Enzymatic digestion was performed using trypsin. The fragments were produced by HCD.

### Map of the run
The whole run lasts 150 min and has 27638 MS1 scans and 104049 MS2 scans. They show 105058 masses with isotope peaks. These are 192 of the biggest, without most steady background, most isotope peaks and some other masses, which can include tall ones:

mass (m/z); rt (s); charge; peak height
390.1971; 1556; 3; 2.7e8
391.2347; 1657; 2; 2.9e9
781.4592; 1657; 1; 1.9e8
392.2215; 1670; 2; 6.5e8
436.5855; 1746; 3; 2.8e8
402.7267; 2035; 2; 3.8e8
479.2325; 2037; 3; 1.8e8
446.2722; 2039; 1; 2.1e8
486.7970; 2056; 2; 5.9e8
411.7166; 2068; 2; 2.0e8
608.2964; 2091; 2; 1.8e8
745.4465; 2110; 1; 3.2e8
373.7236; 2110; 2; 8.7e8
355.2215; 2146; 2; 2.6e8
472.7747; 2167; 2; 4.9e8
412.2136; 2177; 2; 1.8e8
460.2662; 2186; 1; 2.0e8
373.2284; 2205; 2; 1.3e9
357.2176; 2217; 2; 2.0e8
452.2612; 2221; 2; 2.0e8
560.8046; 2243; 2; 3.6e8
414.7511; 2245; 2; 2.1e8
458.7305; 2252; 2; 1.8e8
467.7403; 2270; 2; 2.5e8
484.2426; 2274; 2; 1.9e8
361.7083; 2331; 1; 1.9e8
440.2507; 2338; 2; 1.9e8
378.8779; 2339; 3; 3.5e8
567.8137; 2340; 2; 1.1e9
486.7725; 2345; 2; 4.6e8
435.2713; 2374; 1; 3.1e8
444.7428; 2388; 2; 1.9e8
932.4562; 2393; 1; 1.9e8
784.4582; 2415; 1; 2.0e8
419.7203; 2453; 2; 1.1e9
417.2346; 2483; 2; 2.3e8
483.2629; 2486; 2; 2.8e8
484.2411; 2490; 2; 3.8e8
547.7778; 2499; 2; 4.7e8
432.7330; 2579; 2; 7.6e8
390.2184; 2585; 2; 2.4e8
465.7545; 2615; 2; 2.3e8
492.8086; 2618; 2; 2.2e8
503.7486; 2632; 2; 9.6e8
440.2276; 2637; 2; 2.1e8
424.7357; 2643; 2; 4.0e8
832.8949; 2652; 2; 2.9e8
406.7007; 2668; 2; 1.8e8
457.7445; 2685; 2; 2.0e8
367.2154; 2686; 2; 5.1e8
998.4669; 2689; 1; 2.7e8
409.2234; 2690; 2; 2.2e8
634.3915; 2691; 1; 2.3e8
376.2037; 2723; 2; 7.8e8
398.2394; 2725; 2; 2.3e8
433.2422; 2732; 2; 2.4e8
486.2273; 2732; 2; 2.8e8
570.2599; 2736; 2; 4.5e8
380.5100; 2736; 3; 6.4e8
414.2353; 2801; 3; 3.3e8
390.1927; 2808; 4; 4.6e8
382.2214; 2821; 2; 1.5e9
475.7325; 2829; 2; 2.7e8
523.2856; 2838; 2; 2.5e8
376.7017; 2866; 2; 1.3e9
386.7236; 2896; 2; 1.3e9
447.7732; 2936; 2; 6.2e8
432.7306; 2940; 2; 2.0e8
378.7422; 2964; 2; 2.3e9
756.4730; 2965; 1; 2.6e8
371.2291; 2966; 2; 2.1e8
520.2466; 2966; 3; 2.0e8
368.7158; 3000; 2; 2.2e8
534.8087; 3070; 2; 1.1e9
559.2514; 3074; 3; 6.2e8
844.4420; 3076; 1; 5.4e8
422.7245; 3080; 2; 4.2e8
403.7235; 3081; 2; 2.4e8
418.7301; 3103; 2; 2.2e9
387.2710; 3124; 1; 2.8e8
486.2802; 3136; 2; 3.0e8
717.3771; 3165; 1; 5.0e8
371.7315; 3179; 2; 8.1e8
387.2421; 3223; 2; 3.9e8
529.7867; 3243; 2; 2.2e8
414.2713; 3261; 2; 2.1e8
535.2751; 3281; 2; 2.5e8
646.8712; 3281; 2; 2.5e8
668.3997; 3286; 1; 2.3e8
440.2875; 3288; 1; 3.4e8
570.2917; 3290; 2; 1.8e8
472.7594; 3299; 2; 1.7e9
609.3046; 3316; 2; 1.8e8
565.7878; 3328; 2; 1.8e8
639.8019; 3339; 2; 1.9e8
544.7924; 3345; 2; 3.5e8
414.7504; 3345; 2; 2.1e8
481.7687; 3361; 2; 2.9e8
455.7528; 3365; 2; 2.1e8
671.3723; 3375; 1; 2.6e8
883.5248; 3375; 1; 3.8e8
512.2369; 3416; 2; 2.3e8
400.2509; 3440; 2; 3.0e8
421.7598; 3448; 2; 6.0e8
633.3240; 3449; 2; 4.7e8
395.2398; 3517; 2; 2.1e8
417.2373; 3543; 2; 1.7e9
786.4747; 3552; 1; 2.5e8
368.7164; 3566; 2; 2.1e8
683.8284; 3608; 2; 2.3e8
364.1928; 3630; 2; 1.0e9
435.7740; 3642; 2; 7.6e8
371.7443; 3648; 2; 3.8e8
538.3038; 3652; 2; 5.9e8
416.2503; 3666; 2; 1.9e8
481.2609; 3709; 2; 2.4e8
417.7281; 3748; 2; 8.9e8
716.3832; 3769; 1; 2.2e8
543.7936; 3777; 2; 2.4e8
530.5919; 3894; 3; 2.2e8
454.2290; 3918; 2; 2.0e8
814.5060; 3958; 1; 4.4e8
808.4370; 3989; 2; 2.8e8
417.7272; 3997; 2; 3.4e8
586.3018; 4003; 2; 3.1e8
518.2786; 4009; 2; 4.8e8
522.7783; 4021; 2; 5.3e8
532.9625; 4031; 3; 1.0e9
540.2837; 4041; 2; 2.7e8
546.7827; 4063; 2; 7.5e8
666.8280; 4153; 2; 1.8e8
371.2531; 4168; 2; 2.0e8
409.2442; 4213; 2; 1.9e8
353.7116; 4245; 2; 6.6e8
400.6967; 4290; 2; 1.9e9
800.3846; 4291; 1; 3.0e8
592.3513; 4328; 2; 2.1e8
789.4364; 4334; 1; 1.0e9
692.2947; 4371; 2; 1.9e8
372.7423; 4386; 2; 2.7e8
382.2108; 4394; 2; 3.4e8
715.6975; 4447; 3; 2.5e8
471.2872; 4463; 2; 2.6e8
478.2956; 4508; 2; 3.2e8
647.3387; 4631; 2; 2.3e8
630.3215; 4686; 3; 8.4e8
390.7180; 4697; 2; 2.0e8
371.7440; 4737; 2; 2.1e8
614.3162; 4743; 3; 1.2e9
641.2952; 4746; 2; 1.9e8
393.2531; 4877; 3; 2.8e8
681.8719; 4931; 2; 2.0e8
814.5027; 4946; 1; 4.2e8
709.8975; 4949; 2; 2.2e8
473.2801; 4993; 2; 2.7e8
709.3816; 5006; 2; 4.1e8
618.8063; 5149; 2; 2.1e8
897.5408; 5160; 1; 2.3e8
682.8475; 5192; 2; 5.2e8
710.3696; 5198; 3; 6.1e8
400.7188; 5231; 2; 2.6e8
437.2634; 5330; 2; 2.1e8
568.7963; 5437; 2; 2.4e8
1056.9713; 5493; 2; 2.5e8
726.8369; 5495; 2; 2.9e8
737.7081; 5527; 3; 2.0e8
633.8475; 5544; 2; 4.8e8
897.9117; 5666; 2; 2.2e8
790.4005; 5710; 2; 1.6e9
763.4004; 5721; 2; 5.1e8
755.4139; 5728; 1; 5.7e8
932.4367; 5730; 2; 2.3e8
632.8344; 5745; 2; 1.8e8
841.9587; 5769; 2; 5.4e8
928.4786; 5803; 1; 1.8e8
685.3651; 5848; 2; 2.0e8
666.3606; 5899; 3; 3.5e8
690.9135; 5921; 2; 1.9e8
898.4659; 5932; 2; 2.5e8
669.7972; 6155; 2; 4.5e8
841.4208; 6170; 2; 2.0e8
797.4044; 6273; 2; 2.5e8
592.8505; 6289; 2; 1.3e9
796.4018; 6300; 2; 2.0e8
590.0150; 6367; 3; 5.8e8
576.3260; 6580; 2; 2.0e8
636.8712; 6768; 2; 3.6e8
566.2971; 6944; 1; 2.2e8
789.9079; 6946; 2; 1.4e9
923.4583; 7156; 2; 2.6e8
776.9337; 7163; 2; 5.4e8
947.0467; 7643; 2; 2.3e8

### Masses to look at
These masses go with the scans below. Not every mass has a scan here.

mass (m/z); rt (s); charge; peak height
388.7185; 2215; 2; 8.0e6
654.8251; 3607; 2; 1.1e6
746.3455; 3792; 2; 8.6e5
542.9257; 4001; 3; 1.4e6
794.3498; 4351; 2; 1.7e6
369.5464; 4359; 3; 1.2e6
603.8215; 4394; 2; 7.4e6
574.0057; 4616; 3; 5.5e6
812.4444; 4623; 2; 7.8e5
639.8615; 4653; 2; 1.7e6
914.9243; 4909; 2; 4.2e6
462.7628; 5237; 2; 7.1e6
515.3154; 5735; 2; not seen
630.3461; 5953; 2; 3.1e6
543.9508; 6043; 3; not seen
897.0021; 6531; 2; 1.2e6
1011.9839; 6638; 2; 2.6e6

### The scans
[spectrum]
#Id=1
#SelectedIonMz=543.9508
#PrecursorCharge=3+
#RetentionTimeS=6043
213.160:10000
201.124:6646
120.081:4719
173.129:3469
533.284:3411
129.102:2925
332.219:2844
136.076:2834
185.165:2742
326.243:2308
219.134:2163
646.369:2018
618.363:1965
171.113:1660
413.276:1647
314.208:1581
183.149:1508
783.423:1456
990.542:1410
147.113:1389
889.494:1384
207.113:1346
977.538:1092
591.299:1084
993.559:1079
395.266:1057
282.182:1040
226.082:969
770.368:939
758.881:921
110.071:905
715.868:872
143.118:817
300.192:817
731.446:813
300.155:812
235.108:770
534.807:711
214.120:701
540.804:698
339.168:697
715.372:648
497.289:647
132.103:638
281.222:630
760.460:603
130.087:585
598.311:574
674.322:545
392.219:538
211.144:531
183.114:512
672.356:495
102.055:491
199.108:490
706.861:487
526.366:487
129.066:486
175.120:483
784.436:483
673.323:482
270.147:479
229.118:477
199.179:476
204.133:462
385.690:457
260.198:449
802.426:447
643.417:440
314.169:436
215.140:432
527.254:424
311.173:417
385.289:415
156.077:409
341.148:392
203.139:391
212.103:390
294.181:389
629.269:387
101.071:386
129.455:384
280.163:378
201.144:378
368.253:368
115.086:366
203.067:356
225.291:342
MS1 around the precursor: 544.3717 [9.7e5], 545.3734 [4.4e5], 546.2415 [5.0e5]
Marked peaks: y1 +R at 175.120, y4 +PNF at 533.284, y5 +L at 646.369, y6 +H at 783.423, y6^2+ at 392.219, y8 +PL at 993.559, y8^2+ at 497.289, y9^2+ +S at 540.804, y10^2+ +D at 598.311, y12^2+ +SF at 715.372, y13^2+ +S at 758.881, b2 +LS at 201.124, y12-NH3^2+ at 706.861, b2-H2O at 183.114, b3-H2O at 270.147, a2 at 173.129, immonium H at 110.071, immonium F at 120.081, y12^2+ iso1 at 715.868
Ranking: {"LSSFDSPLHLPNFR": 0.99}

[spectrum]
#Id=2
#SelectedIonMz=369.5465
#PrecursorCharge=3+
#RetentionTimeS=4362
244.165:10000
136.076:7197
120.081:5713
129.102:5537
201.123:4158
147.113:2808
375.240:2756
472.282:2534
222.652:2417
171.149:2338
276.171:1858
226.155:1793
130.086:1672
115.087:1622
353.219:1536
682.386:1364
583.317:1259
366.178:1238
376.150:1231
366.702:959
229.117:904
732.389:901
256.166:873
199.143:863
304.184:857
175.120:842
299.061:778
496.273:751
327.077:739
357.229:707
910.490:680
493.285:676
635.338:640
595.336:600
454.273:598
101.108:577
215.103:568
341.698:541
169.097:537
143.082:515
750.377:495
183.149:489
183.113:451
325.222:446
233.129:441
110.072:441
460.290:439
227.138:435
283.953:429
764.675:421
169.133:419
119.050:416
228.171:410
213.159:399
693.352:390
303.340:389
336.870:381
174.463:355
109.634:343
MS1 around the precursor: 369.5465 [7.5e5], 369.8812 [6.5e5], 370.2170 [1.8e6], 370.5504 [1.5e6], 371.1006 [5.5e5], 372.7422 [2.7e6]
Marked peaks: y1 +K at 147.113, y2 +P at 244.165, y5 +YDI at 635.338, y6 +P at 732.389, y6^2+ at 366.702, b2 +FK at 276.171, b3 +V at 375.240, b6 +PYD at 750.377, y1-H2O at 129.102, y1-NH3 at 130.086, y2-H2O at 226.155, y2-NH3 at 227.138, b3-H2O at 357.229, b4-H2O at 454.273, internal DI-CO at 201.123, internal KV at 228.171, internal DI at 229.117, internal KVP at 325.222, internal PYD at 376.150, immonium K at 101.108, immonium F at 120.081, immonium Y at 136.076
Ranking: {"FKVPYDIPK": 0.99}

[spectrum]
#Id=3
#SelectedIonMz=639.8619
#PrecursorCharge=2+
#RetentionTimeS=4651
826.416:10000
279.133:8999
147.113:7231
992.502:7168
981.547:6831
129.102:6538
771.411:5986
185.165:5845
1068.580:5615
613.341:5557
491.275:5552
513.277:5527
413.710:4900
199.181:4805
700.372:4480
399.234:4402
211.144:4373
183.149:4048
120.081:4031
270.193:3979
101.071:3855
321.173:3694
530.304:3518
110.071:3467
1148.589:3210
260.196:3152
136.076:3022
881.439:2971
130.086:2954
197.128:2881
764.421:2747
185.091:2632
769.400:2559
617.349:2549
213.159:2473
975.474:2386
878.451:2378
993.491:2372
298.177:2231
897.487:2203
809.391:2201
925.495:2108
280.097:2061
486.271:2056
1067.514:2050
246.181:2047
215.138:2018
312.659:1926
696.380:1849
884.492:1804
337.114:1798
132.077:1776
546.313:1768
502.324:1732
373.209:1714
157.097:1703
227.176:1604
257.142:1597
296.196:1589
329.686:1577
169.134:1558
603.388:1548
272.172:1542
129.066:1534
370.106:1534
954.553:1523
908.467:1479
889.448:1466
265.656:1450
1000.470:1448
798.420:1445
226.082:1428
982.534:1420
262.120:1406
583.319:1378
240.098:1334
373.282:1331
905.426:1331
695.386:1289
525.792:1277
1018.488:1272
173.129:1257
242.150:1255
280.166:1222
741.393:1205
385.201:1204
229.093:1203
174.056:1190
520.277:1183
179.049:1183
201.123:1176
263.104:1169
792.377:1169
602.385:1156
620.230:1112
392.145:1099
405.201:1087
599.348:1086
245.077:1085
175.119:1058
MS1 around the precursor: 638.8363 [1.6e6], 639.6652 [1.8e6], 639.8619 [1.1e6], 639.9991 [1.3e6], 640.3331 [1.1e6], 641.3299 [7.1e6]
Marked peaks: y1 +R at 175.119, y5 at 613.341, y6 +S at 700.372, y7 +A at 771.411, y8 +L at 884.492, y9 +P at 981.547, y9^2+ at 491.275, y10 +S at 1068.580, y11^2+ +P at 583.319, b2 +LP at 211.144, b3 +S at 298.177, y10-H2O^2+ at 525.792, b3-H2O at 280.166, a2 at 183.149
Ranking: {"LPSPLASPNLNR": 0.99}

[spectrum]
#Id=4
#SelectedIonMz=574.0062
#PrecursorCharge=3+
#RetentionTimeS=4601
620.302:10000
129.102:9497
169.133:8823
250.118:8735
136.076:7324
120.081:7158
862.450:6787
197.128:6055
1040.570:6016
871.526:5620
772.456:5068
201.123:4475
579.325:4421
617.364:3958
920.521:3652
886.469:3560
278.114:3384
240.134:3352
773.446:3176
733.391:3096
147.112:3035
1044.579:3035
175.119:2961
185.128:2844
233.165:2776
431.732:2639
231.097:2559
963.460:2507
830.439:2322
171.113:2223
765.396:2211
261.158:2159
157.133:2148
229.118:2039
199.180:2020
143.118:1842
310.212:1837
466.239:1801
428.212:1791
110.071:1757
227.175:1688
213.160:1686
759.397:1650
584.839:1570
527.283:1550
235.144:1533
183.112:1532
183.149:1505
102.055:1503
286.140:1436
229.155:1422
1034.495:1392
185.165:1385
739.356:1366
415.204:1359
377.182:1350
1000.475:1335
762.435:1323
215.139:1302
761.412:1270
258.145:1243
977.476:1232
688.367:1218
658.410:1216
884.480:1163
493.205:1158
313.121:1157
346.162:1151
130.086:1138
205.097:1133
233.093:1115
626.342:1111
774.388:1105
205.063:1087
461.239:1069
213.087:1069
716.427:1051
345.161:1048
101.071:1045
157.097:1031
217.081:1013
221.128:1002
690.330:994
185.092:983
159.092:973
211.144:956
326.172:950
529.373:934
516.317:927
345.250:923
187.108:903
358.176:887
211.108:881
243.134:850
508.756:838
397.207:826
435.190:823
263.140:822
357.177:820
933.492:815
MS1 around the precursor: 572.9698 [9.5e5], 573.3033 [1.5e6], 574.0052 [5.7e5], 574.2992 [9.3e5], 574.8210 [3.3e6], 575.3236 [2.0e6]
Marked peaks: y1 +K at 147.112, y4 +DQA at 461.239, y6 +NL at 688.367, y7 +A at 759.397, y8 +A at 830.439, y10 +PI at 1040.570, y11^2+ +K at 584.839, y14^2+ +ILE at 762.435, b2 +PV at 197.128, b3 +I at 310.212, y1-H2O at 129.102, y1-NH3 at 130.086, y2-NH3 at 201.123, a2 at 169.133, immonium Q at 101.071, immonium E at 102.055
Ranking: {"PVILEKPIAANLDQAK": 0.99}

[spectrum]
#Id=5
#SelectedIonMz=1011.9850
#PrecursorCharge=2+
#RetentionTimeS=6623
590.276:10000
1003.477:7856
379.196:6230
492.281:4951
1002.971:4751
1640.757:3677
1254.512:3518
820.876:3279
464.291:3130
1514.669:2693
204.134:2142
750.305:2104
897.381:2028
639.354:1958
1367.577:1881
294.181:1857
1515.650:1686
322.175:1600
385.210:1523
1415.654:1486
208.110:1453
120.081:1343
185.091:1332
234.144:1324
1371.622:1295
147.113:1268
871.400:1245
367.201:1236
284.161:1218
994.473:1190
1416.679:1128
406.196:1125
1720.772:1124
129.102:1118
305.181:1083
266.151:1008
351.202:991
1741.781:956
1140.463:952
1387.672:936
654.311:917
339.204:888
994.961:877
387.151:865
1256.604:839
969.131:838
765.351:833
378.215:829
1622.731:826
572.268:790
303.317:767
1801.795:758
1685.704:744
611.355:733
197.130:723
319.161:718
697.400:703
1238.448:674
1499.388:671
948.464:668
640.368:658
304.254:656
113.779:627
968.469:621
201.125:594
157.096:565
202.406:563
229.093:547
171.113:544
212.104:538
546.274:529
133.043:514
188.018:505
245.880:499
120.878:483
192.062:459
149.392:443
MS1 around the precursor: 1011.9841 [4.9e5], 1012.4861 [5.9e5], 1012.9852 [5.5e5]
Marked peaks: y1 +K at 147.113, y2 +G at 204.134, y3 +D at 319.161, y4 +S at 406.196, y6 +PS at 590.276, y7 +C(+57.02) at 750.305, y8 +F at 897.381, y10 +NE at 1140.463, y11 +N at 1254.512, y12 +I at 1367.577, y13 +F at 1514.669, b3 +QPL at 339.204, y1-H2O at 129.102, y6-H2O at 572.268, b2-H2O at 208.110, b3-NH3 at 322.175, b4-H2O at 378.215, b4-NH3 at 379.196, b5-NH3 at 492.281, b6-NH3 at 639.354, b12-H2O at 1415.654, b12-NH3 at 1416.679, b16-H2O at 1801.795, precursor-H2O^2+ at 1002.971, precursor-NH3^2+ at 1003.477, internal PS-CO at 157.096, internal LG at 171.113, internal PS at 185.091, internal NN at 229.093, internal PSSD at 387.151, immonium F at 120.081, immonium C(cam) at 133.043
Ranking: {"QPLGLFINNEFC(+57.02)PSSDGK": 0.99}

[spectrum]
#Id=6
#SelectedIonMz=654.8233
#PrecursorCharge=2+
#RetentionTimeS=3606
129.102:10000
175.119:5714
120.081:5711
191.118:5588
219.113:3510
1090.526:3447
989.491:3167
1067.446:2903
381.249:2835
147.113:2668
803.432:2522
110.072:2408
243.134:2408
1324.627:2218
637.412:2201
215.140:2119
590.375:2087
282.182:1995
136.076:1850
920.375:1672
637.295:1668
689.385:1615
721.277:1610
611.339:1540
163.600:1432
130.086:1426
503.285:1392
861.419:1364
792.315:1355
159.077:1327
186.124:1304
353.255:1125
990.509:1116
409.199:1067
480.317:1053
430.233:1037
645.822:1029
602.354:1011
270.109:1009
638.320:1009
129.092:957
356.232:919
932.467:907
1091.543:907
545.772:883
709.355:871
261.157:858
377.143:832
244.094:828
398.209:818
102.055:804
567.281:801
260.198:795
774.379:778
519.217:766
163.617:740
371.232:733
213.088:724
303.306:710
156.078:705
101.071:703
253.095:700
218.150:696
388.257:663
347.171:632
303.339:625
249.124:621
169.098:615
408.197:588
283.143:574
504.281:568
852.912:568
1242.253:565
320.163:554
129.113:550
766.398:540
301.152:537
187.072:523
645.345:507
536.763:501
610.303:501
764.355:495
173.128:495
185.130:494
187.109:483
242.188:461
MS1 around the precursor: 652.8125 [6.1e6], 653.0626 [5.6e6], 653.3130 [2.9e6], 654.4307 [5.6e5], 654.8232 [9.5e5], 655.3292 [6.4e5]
Marked peaks: y1 +K at 147.113, y2 +I at 260.198, y3 +Q at 388.257, y4 +D at 503.285, y5 +V at 602.354, y6 +S at 689.385, y7 +N at 803.432, y8 +E at 932.467, y9 +G at 989.491, y10 +T at 1090.526, y10^2+ at 545.772, b2 +AF at 219.113, b3 +T at 320.163, y1-H2O at 129.102, y1-NH3 at 130.086, y2-H2O at 242.188, y3-NH3 at 371.232, y10-H2O^2+ at 536.763, y11-H2O^2+ at 610.303, a2 at 191.118, precursor-H2O^2+ at 645.822, internal NSV-H2O at 283.143, internal NSV at 301.152, immonium Q at 101.071, immonium E at 102.055, immonium F at 120.081
Ranking: {"AFTGENSVDQIK": 0.99}

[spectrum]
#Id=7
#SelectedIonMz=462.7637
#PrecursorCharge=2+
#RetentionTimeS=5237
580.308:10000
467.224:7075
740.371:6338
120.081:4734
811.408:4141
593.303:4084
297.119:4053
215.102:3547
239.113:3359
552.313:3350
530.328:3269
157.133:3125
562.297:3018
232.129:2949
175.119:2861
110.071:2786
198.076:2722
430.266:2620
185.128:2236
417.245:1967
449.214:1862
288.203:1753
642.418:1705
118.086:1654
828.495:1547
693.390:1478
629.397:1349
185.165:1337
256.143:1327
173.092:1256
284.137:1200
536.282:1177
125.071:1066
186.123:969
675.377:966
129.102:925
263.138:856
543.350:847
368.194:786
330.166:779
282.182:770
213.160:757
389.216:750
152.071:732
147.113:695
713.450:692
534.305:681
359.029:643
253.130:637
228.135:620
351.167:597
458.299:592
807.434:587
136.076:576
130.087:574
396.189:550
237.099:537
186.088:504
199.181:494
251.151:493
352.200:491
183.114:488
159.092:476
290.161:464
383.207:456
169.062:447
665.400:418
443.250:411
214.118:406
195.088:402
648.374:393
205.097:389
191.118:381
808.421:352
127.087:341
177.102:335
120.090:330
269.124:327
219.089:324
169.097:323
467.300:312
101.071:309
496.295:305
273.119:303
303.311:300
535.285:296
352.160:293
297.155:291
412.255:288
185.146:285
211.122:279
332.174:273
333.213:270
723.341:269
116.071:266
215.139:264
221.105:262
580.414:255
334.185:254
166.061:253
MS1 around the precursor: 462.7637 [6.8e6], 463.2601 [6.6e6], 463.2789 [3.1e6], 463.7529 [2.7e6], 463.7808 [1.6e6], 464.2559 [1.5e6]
Marked peaks: y1 +V at 118.086, y2 +N at 232.129, y4 +II at 458.299, b2 +HT at 239.113, b3 +L at 352.200, b4 +D at 467.224, b5 +I at 580.308, b6 +I at 693.390, b7 +N at 807.434, y2-H2O at 214.118, y2-NH3 at 215.102, b2-H2O at 221.105, b3-H2O at 334.185, b4-H2O at 449.214, b5-H2O at 562.297, b6-H2O at 675.377, a2 at 211.122, a5 at 552.313, a6 at 665.400, internal TLD at 330.166, internal TLDI at 443.250, immonium H at 110.071
Ranking: {"HTLDIINV": 0.99}

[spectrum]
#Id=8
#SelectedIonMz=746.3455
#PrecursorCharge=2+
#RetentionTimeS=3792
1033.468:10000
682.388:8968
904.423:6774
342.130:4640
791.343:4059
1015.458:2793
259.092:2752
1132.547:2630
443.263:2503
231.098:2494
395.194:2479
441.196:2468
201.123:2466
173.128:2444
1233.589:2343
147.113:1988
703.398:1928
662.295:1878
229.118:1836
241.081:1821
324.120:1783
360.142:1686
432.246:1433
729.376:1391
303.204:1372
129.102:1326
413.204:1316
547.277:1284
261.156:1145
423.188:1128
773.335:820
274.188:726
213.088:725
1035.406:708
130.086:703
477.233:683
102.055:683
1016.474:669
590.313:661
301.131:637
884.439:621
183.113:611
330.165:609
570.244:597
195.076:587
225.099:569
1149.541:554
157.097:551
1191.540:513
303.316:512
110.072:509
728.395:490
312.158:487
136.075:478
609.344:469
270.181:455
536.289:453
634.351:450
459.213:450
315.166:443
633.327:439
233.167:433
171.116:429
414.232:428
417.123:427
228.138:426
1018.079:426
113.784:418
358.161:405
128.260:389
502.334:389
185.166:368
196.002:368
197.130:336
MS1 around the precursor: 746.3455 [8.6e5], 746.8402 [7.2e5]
Marked peaks: y1 +K at 147.113, y3 +GV at 303.204, y4 +E at 432.246, y5 +D at 547.277, y6 +D at 662.295, y7 +E at 791.343, y8 +L at 904.423, y9 +E at 1033.468, y10 +V at 1132.547, y11 +T at 1233.589, b2 +EE at 259.092, b3 +T at 360.142, b4 +V at 459.213, y1-H2O at 129.102, y1-NH3 at 130.086, y4-H2O at 414.232, y7-H2O at 773.335, y9-H2O at 1015.458, b2-H2O at 241.081, b3-H2O at 342.130, b4-H2O at 441.196, b5-H2O at 570.244, a1 at 102.055, a2 at 231.098, internal GV at 157.097, internal TV-CO at 173.128, internal TV-H2O at 183.113, internal TV at 201.123, internal VE at 229.118, internal ETV-H2O at 312.158, internal ETV at 330.165, internal LED at 358.161, internal DDEG at 417.123
Ranking: {"EETVELEDDEGVK": 0.90}

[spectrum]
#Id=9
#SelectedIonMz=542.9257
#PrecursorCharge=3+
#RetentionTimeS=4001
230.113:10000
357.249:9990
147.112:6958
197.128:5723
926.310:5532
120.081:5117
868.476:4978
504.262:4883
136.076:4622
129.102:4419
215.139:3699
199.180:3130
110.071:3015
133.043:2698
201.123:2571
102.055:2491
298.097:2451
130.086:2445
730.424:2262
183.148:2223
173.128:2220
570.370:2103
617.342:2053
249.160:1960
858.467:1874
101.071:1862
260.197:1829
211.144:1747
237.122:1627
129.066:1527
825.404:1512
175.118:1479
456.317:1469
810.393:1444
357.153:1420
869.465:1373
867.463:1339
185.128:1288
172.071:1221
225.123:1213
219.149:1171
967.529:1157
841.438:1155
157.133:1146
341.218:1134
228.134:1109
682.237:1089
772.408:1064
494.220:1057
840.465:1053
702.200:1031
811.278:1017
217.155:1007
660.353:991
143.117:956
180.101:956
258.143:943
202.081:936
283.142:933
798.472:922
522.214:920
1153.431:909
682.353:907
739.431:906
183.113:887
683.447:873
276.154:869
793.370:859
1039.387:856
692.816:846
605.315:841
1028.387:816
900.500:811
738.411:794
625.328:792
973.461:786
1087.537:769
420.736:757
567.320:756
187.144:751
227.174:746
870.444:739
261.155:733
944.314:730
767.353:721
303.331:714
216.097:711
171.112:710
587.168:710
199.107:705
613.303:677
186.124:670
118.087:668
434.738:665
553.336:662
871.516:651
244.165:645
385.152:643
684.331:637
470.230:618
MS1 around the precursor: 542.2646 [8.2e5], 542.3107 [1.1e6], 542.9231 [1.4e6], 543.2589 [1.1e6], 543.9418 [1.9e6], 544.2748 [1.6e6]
Marked peaks: y1 +K at 147.112, y2 +L at 260.197, y3 +P at 357.249, y4 +V at 456.317, y5 +N at 570.370, y6 +L at 683.447, y7 +D at 798.472, y9 +C(+57.02)E at 1087.537, y11^2+ +C(+57.02)H at 692.816, b7 at 944.314, y1-H2O at 129.102, y1-NH3 at 130.086, y5-NH3 at 553.336, b2-H2O at 225.123, b3-H2O at 385.152, b4-H2O at 522.214, b5-H2O at 682.237, b6-H2O at 811.278, b7-H2O at 926.310, b8-H2O at 1039.387, b9-H2O at 1153.431, a1 at 102.055, a2 at 215.139, internal C(+57.02)HC(+57.02)E at 587.168, immonium H at 110.071, immonium C(cam) at 133.043
Ranking: {"EIC(+57.02)HC(+57.02)EDLNVPLK": 0.99}

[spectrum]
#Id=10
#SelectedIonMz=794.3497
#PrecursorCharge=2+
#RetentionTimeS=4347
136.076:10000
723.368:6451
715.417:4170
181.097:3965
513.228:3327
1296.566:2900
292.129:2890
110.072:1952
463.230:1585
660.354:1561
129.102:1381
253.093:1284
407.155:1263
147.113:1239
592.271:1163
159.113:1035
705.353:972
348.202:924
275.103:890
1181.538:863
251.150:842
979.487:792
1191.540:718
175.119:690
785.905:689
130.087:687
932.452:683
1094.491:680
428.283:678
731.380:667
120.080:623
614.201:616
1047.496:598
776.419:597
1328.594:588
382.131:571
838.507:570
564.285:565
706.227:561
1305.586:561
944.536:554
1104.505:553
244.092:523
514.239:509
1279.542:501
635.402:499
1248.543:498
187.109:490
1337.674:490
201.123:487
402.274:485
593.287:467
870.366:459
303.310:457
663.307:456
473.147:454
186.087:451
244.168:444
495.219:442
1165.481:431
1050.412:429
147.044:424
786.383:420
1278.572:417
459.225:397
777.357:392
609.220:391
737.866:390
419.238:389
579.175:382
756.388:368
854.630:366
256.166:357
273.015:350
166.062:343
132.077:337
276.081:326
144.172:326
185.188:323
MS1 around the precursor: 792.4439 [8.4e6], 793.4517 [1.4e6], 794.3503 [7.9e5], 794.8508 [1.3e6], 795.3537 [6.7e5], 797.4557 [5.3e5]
Marked peaks: y4 at 513.228, y6 +PL at 723.368, y9 +NAA at 979.487, y10 +D at 1094.491, y11 +S at 1181.538, y12 +D at 1296.566, b2 +YQ at 292.129, b3 +D at 407.155, b5 +SD at 609.220, y4-H2O at 495.219, y6-H2O at 705.353, y12-H2O at 1278.572, y12-NH3 at 1279.542, b2-NH3 at 275.103, b6-NH3 at 706.227, internal NA at 186.087, internal QD at 244.092, internal LH at 251.150, internal HD at 253.093, internal PLH at 348.202, internal APLH at 419.238, internal PLHD at 463.230, internal PLHDE at 592.271, immonium H at 110.072, immonium Y at 136.076
Ranking: {"YQDSDNAAPLHDEL": 0.90}

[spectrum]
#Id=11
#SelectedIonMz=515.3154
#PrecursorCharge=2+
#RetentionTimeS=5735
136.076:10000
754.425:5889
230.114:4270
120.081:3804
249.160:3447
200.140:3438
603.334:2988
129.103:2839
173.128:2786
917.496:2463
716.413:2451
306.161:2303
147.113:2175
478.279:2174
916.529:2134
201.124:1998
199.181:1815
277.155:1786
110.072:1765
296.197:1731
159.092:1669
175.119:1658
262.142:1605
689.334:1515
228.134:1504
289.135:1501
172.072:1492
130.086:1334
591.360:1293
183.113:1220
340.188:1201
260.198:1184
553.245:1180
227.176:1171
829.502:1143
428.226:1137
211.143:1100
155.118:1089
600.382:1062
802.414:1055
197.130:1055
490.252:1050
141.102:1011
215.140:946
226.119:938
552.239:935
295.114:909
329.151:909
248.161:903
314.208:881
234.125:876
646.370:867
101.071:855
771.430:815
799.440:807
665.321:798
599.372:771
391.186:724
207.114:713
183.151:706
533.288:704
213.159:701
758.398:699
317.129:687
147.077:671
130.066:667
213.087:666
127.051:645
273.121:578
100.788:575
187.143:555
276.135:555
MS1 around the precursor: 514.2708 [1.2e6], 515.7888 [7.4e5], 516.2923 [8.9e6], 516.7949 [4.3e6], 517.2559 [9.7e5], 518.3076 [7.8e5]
Marked peaks: y1 +K at 147.113, y2 +D at 262.142, y3 +E at 391.186, y4 +V at 490.252, y5 +L at 603.334, y6 +L at 716.413, y7 +L at 829.502, y8 +S at 916.529, b2 +LS at 201.124, b3 +L at 314.208, y1-H2O at 129.103, y1-NH3 at 130.086, b2-H2O at 183.113, b3-H2O at 296.197, a2 at 173.128
Ranking: {"LSLLLVEDK": 0.99}

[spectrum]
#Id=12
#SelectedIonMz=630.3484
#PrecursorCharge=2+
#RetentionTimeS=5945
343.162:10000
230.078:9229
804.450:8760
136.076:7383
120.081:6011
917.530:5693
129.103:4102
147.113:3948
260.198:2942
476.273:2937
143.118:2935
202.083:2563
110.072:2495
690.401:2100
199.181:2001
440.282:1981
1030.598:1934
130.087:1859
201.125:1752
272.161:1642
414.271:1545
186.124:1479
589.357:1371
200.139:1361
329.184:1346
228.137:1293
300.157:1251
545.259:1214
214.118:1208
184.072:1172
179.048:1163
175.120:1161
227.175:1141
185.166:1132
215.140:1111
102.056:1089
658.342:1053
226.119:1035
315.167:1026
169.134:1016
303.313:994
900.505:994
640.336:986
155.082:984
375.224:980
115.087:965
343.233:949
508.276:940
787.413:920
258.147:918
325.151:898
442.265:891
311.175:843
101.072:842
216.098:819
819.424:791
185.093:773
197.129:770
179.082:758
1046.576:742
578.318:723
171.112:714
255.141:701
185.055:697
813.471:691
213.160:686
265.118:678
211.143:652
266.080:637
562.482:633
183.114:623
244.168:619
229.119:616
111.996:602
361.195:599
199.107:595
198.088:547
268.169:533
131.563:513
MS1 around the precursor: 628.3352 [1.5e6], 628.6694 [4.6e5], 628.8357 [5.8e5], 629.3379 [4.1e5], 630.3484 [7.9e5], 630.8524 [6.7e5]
Marked peaks: y1 +K at 147.113, y2 +I at 260.198, y3 +D at 375.224, y4 +T at 476.273, y5 +I at 589.357, y6 +T at 690.401, y7 +N at 804.450, y8 +I at 917.530, b2 +ND at 230.078, b3 +L at 343.162, y1-H2O at 129.103, y1-NH3 at 130.087, y8-NH3 at 900.505, b3-H2O at 325.151, a2 at 202.083, a3 at 315.167, internal TI-H2O at 197.129, internal NT-H2O at 198.088, internal LI-CO at 199.181, internal IN-CO at 200.139, internal DL-CO at 201.125, internal TI at 215.140, internal NT at 216.098, internal LI at 227.175, internal IN at 228.137, internal DL at 229.119, internal INT-H2O at 311.175, internal INT at 329.184, internal LINT at 442.265
Ranking: {"NDLINTITDIK": 0.99}

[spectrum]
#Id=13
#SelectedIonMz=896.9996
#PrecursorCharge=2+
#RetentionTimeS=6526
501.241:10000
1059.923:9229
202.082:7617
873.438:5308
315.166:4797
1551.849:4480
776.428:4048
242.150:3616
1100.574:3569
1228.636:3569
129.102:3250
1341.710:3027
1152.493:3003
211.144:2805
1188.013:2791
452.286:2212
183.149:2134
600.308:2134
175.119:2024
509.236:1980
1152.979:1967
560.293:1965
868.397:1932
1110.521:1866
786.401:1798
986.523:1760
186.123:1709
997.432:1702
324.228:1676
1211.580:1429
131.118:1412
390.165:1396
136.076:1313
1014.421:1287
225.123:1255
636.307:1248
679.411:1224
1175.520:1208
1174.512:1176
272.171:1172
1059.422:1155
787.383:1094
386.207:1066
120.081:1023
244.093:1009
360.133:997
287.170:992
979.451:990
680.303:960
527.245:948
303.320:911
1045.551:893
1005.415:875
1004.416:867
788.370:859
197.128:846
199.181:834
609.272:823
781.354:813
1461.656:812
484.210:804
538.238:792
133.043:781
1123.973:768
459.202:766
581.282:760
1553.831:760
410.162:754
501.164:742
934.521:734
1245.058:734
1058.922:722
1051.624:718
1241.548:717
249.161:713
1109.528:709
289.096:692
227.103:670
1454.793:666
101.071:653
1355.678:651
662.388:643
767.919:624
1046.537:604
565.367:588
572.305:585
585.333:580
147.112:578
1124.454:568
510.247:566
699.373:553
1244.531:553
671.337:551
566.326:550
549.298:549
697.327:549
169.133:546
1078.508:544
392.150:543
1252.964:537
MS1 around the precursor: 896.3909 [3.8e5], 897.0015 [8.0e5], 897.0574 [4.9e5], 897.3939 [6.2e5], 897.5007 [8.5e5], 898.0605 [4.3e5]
Marked peaks: y1 +R at 175.119, y4 +PND at 501.241, y5 +V at 600.308, y6 +V at 699.373, y7 +S at 786.401, y8 +S at 873.438, y9 +L at 986.523, y10 +N at 1100.574, y11 +Q at 1228.636, y12 +L at 1341.710, y13 +L at 1454.793, y14 +P at 1551.849, y14^2+ at 776.428, b2 +LQ at 242.150, b4 +PL at 452.286, b5 +L at 565.367, y4-NH3 at 484.210, y14-NH3^2+ at 767.919, b2-NH3 at 225.123, internal NLS at 315.166, internal PLL at 324.228, internal PLLQN at 566.326, internal PLLQNL at 679.411, immonium Q at 101.071
Ranking: {"LQPLLQNLSSVVPNDR": 0.99}

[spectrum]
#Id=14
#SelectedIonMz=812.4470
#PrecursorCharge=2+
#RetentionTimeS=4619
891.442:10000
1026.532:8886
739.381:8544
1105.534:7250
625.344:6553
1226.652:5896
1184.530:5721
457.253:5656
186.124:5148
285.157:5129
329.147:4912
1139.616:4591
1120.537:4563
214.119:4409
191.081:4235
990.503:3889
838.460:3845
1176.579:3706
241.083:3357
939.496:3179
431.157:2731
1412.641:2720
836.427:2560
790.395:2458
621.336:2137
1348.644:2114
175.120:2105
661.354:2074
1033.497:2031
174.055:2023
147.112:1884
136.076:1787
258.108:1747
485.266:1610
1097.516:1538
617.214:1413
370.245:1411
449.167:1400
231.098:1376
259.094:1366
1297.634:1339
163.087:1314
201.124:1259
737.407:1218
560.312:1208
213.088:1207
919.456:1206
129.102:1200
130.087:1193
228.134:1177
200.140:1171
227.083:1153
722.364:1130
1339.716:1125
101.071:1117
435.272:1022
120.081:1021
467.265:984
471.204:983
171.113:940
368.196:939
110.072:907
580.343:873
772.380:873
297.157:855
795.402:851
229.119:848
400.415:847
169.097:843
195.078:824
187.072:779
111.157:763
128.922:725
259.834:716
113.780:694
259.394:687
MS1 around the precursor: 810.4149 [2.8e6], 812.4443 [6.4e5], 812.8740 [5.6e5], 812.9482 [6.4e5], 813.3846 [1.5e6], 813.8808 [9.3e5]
Marked peaks: y1 +R at 175.120, y4 +PAN at 457.253, y6 +PA at 625.344, y7 +N at 739.381, y8 +V at 838.460, y9 +T at 939.496, y10 +S at 1026.532, y11 +L at 1139.616, y12 +S at 1226.652, y13 +L at 1339.716, b2 +VA at 171.113, b3 +N at 285.157, b5 +LS at 485.266, y7-NH3 at 722.364, y13-H2O^2+ at 661.354, b5-H2O at 467.265, b6-H2O at 580.343
Ranking: {"VANLSLSTVNPAPANR": 0.99}

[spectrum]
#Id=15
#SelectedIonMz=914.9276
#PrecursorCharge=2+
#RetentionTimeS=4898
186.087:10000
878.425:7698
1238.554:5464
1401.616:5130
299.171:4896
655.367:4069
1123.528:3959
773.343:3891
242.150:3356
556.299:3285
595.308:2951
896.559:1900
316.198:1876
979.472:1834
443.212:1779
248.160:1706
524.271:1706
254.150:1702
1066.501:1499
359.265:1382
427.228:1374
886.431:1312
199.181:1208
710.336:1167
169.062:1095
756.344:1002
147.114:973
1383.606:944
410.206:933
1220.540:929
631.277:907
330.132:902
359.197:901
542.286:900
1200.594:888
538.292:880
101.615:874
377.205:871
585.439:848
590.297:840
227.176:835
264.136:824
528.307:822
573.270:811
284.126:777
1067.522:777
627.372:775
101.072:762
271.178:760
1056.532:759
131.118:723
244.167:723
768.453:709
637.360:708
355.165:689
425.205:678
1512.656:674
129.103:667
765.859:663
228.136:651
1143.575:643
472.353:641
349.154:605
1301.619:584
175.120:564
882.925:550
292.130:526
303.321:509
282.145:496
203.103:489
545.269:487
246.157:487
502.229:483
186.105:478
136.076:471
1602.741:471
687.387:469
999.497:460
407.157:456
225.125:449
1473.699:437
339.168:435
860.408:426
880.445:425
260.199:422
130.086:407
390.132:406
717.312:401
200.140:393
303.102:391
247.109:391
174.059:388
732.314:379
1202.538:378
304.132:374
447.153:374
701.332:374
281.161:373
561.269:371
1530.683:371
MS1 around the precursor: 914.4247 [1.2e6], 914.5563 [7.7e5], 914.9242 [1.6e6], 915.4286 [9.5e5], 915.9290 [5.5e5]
Marked peaks: y1 +R at 175.120, y13 at 1383.606, y14 +F at 1530.683, b2 +QG at 186.087, b3 +L at 299.171, y14-H2O at 1512.656, b2-NH3 at 169.062, b3-H2O at 281.161, b3-NH3 at 282.145, a1 at 101.072, a3 at 271.178
Ranking: {"QGLFC(+57.02)DITLC(+57.02)FGGAGGR": 0.90}

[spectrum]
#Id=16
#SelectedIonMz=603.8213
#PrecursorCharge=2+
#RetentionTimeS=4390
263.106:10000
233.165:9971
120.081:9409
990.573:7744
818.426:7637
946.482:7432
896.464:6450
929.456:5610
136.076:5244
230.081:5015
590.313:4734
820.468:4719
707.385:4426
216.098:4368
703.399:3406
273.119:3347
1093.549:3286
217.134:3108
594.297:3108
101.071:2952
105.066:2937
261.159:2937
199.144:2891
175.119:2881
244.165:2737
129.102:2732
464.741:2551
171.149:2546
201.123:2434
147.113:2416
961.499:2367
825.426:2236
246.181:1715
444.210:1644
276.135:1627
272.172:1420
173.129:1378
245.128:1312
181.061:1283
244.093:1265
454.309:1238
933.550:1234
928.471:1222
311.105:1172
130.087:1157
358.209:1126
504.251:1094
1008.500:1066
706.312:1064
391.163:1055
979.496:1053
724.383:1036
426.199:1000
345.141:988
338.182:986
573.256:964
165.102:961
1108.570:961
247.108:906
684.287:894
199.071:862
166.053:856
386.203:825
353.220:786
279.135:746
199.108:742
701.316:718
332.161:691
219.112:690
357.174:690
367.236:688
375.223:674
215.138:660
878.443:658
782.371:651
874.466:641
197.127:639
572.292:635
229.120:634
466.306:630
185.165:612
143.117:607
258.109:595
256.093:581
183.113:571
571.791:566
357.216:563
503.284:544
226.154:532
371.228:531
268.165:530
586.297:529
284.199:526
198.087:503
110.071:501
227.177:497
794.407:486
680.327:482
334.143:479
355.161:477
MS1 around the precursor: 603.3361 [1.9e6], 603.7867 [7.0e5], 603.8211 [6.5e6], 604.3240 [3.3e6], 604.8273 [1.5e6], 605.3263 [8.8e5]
Marked peaks: y1 +K at 147.113, y2 +V at 246.181, y3 +E at 375.223, y4 +Q at 503.284, y5 +S at 590.313, y6 +I at 703.399, y7 +D at 818.426, y8 +Q at 946.482, y9 +F at 1093.549, b2 +IF at 261.159, y1-H2O at 129.102, y1-NH3 at 130.087, y3-H2O at 357.216, y8-H2O at 928.471, y8-NH3 at 929.456, y8-H2O^2+ at 464.741, a2 at 233.165, internal SQE at 345.141, internal QDI at 357.174, internal FQD at 391.163, internal QDIS at 444.210, immonium Q at 101.071, immonium F at 120.081
Ranking: {"IFQDISQEVK": 0.99}

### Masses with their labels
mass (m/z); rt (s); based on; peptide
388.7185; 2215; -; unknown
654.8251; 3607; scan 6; AFTGENSVDQIK
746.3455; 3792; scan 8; EETVELEDDEGVK
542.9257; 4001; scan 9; EIC(+57.02)HC(+57.02)EDLNVPLK
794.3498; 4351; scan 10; YQDSDNAAPLHDEL
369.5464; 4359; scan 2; FKVPYDIPK
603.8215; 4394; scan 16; IFQDISQEVK
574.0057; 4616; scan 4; PVILEKPIAANLDQAK
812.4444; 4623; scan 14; VANLSLSTVNPAPANR
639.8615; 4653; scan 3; LPSPLASPNLNR
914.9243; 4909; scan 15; QGLFC(+57.02)DITLC(+57.02)FGGAGGR
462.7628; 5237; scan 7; HTLDIINV
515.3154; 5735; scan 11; LSLLLVEDK
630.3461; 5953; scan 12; NDLINTITDIK
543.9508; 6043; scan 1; LSSFDSPLHLPNFR
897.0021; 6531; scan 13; LQPLLQNLSSVVPNDR
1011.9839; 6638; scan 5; QPLGLFINNEFC(+57.02)PSSDGK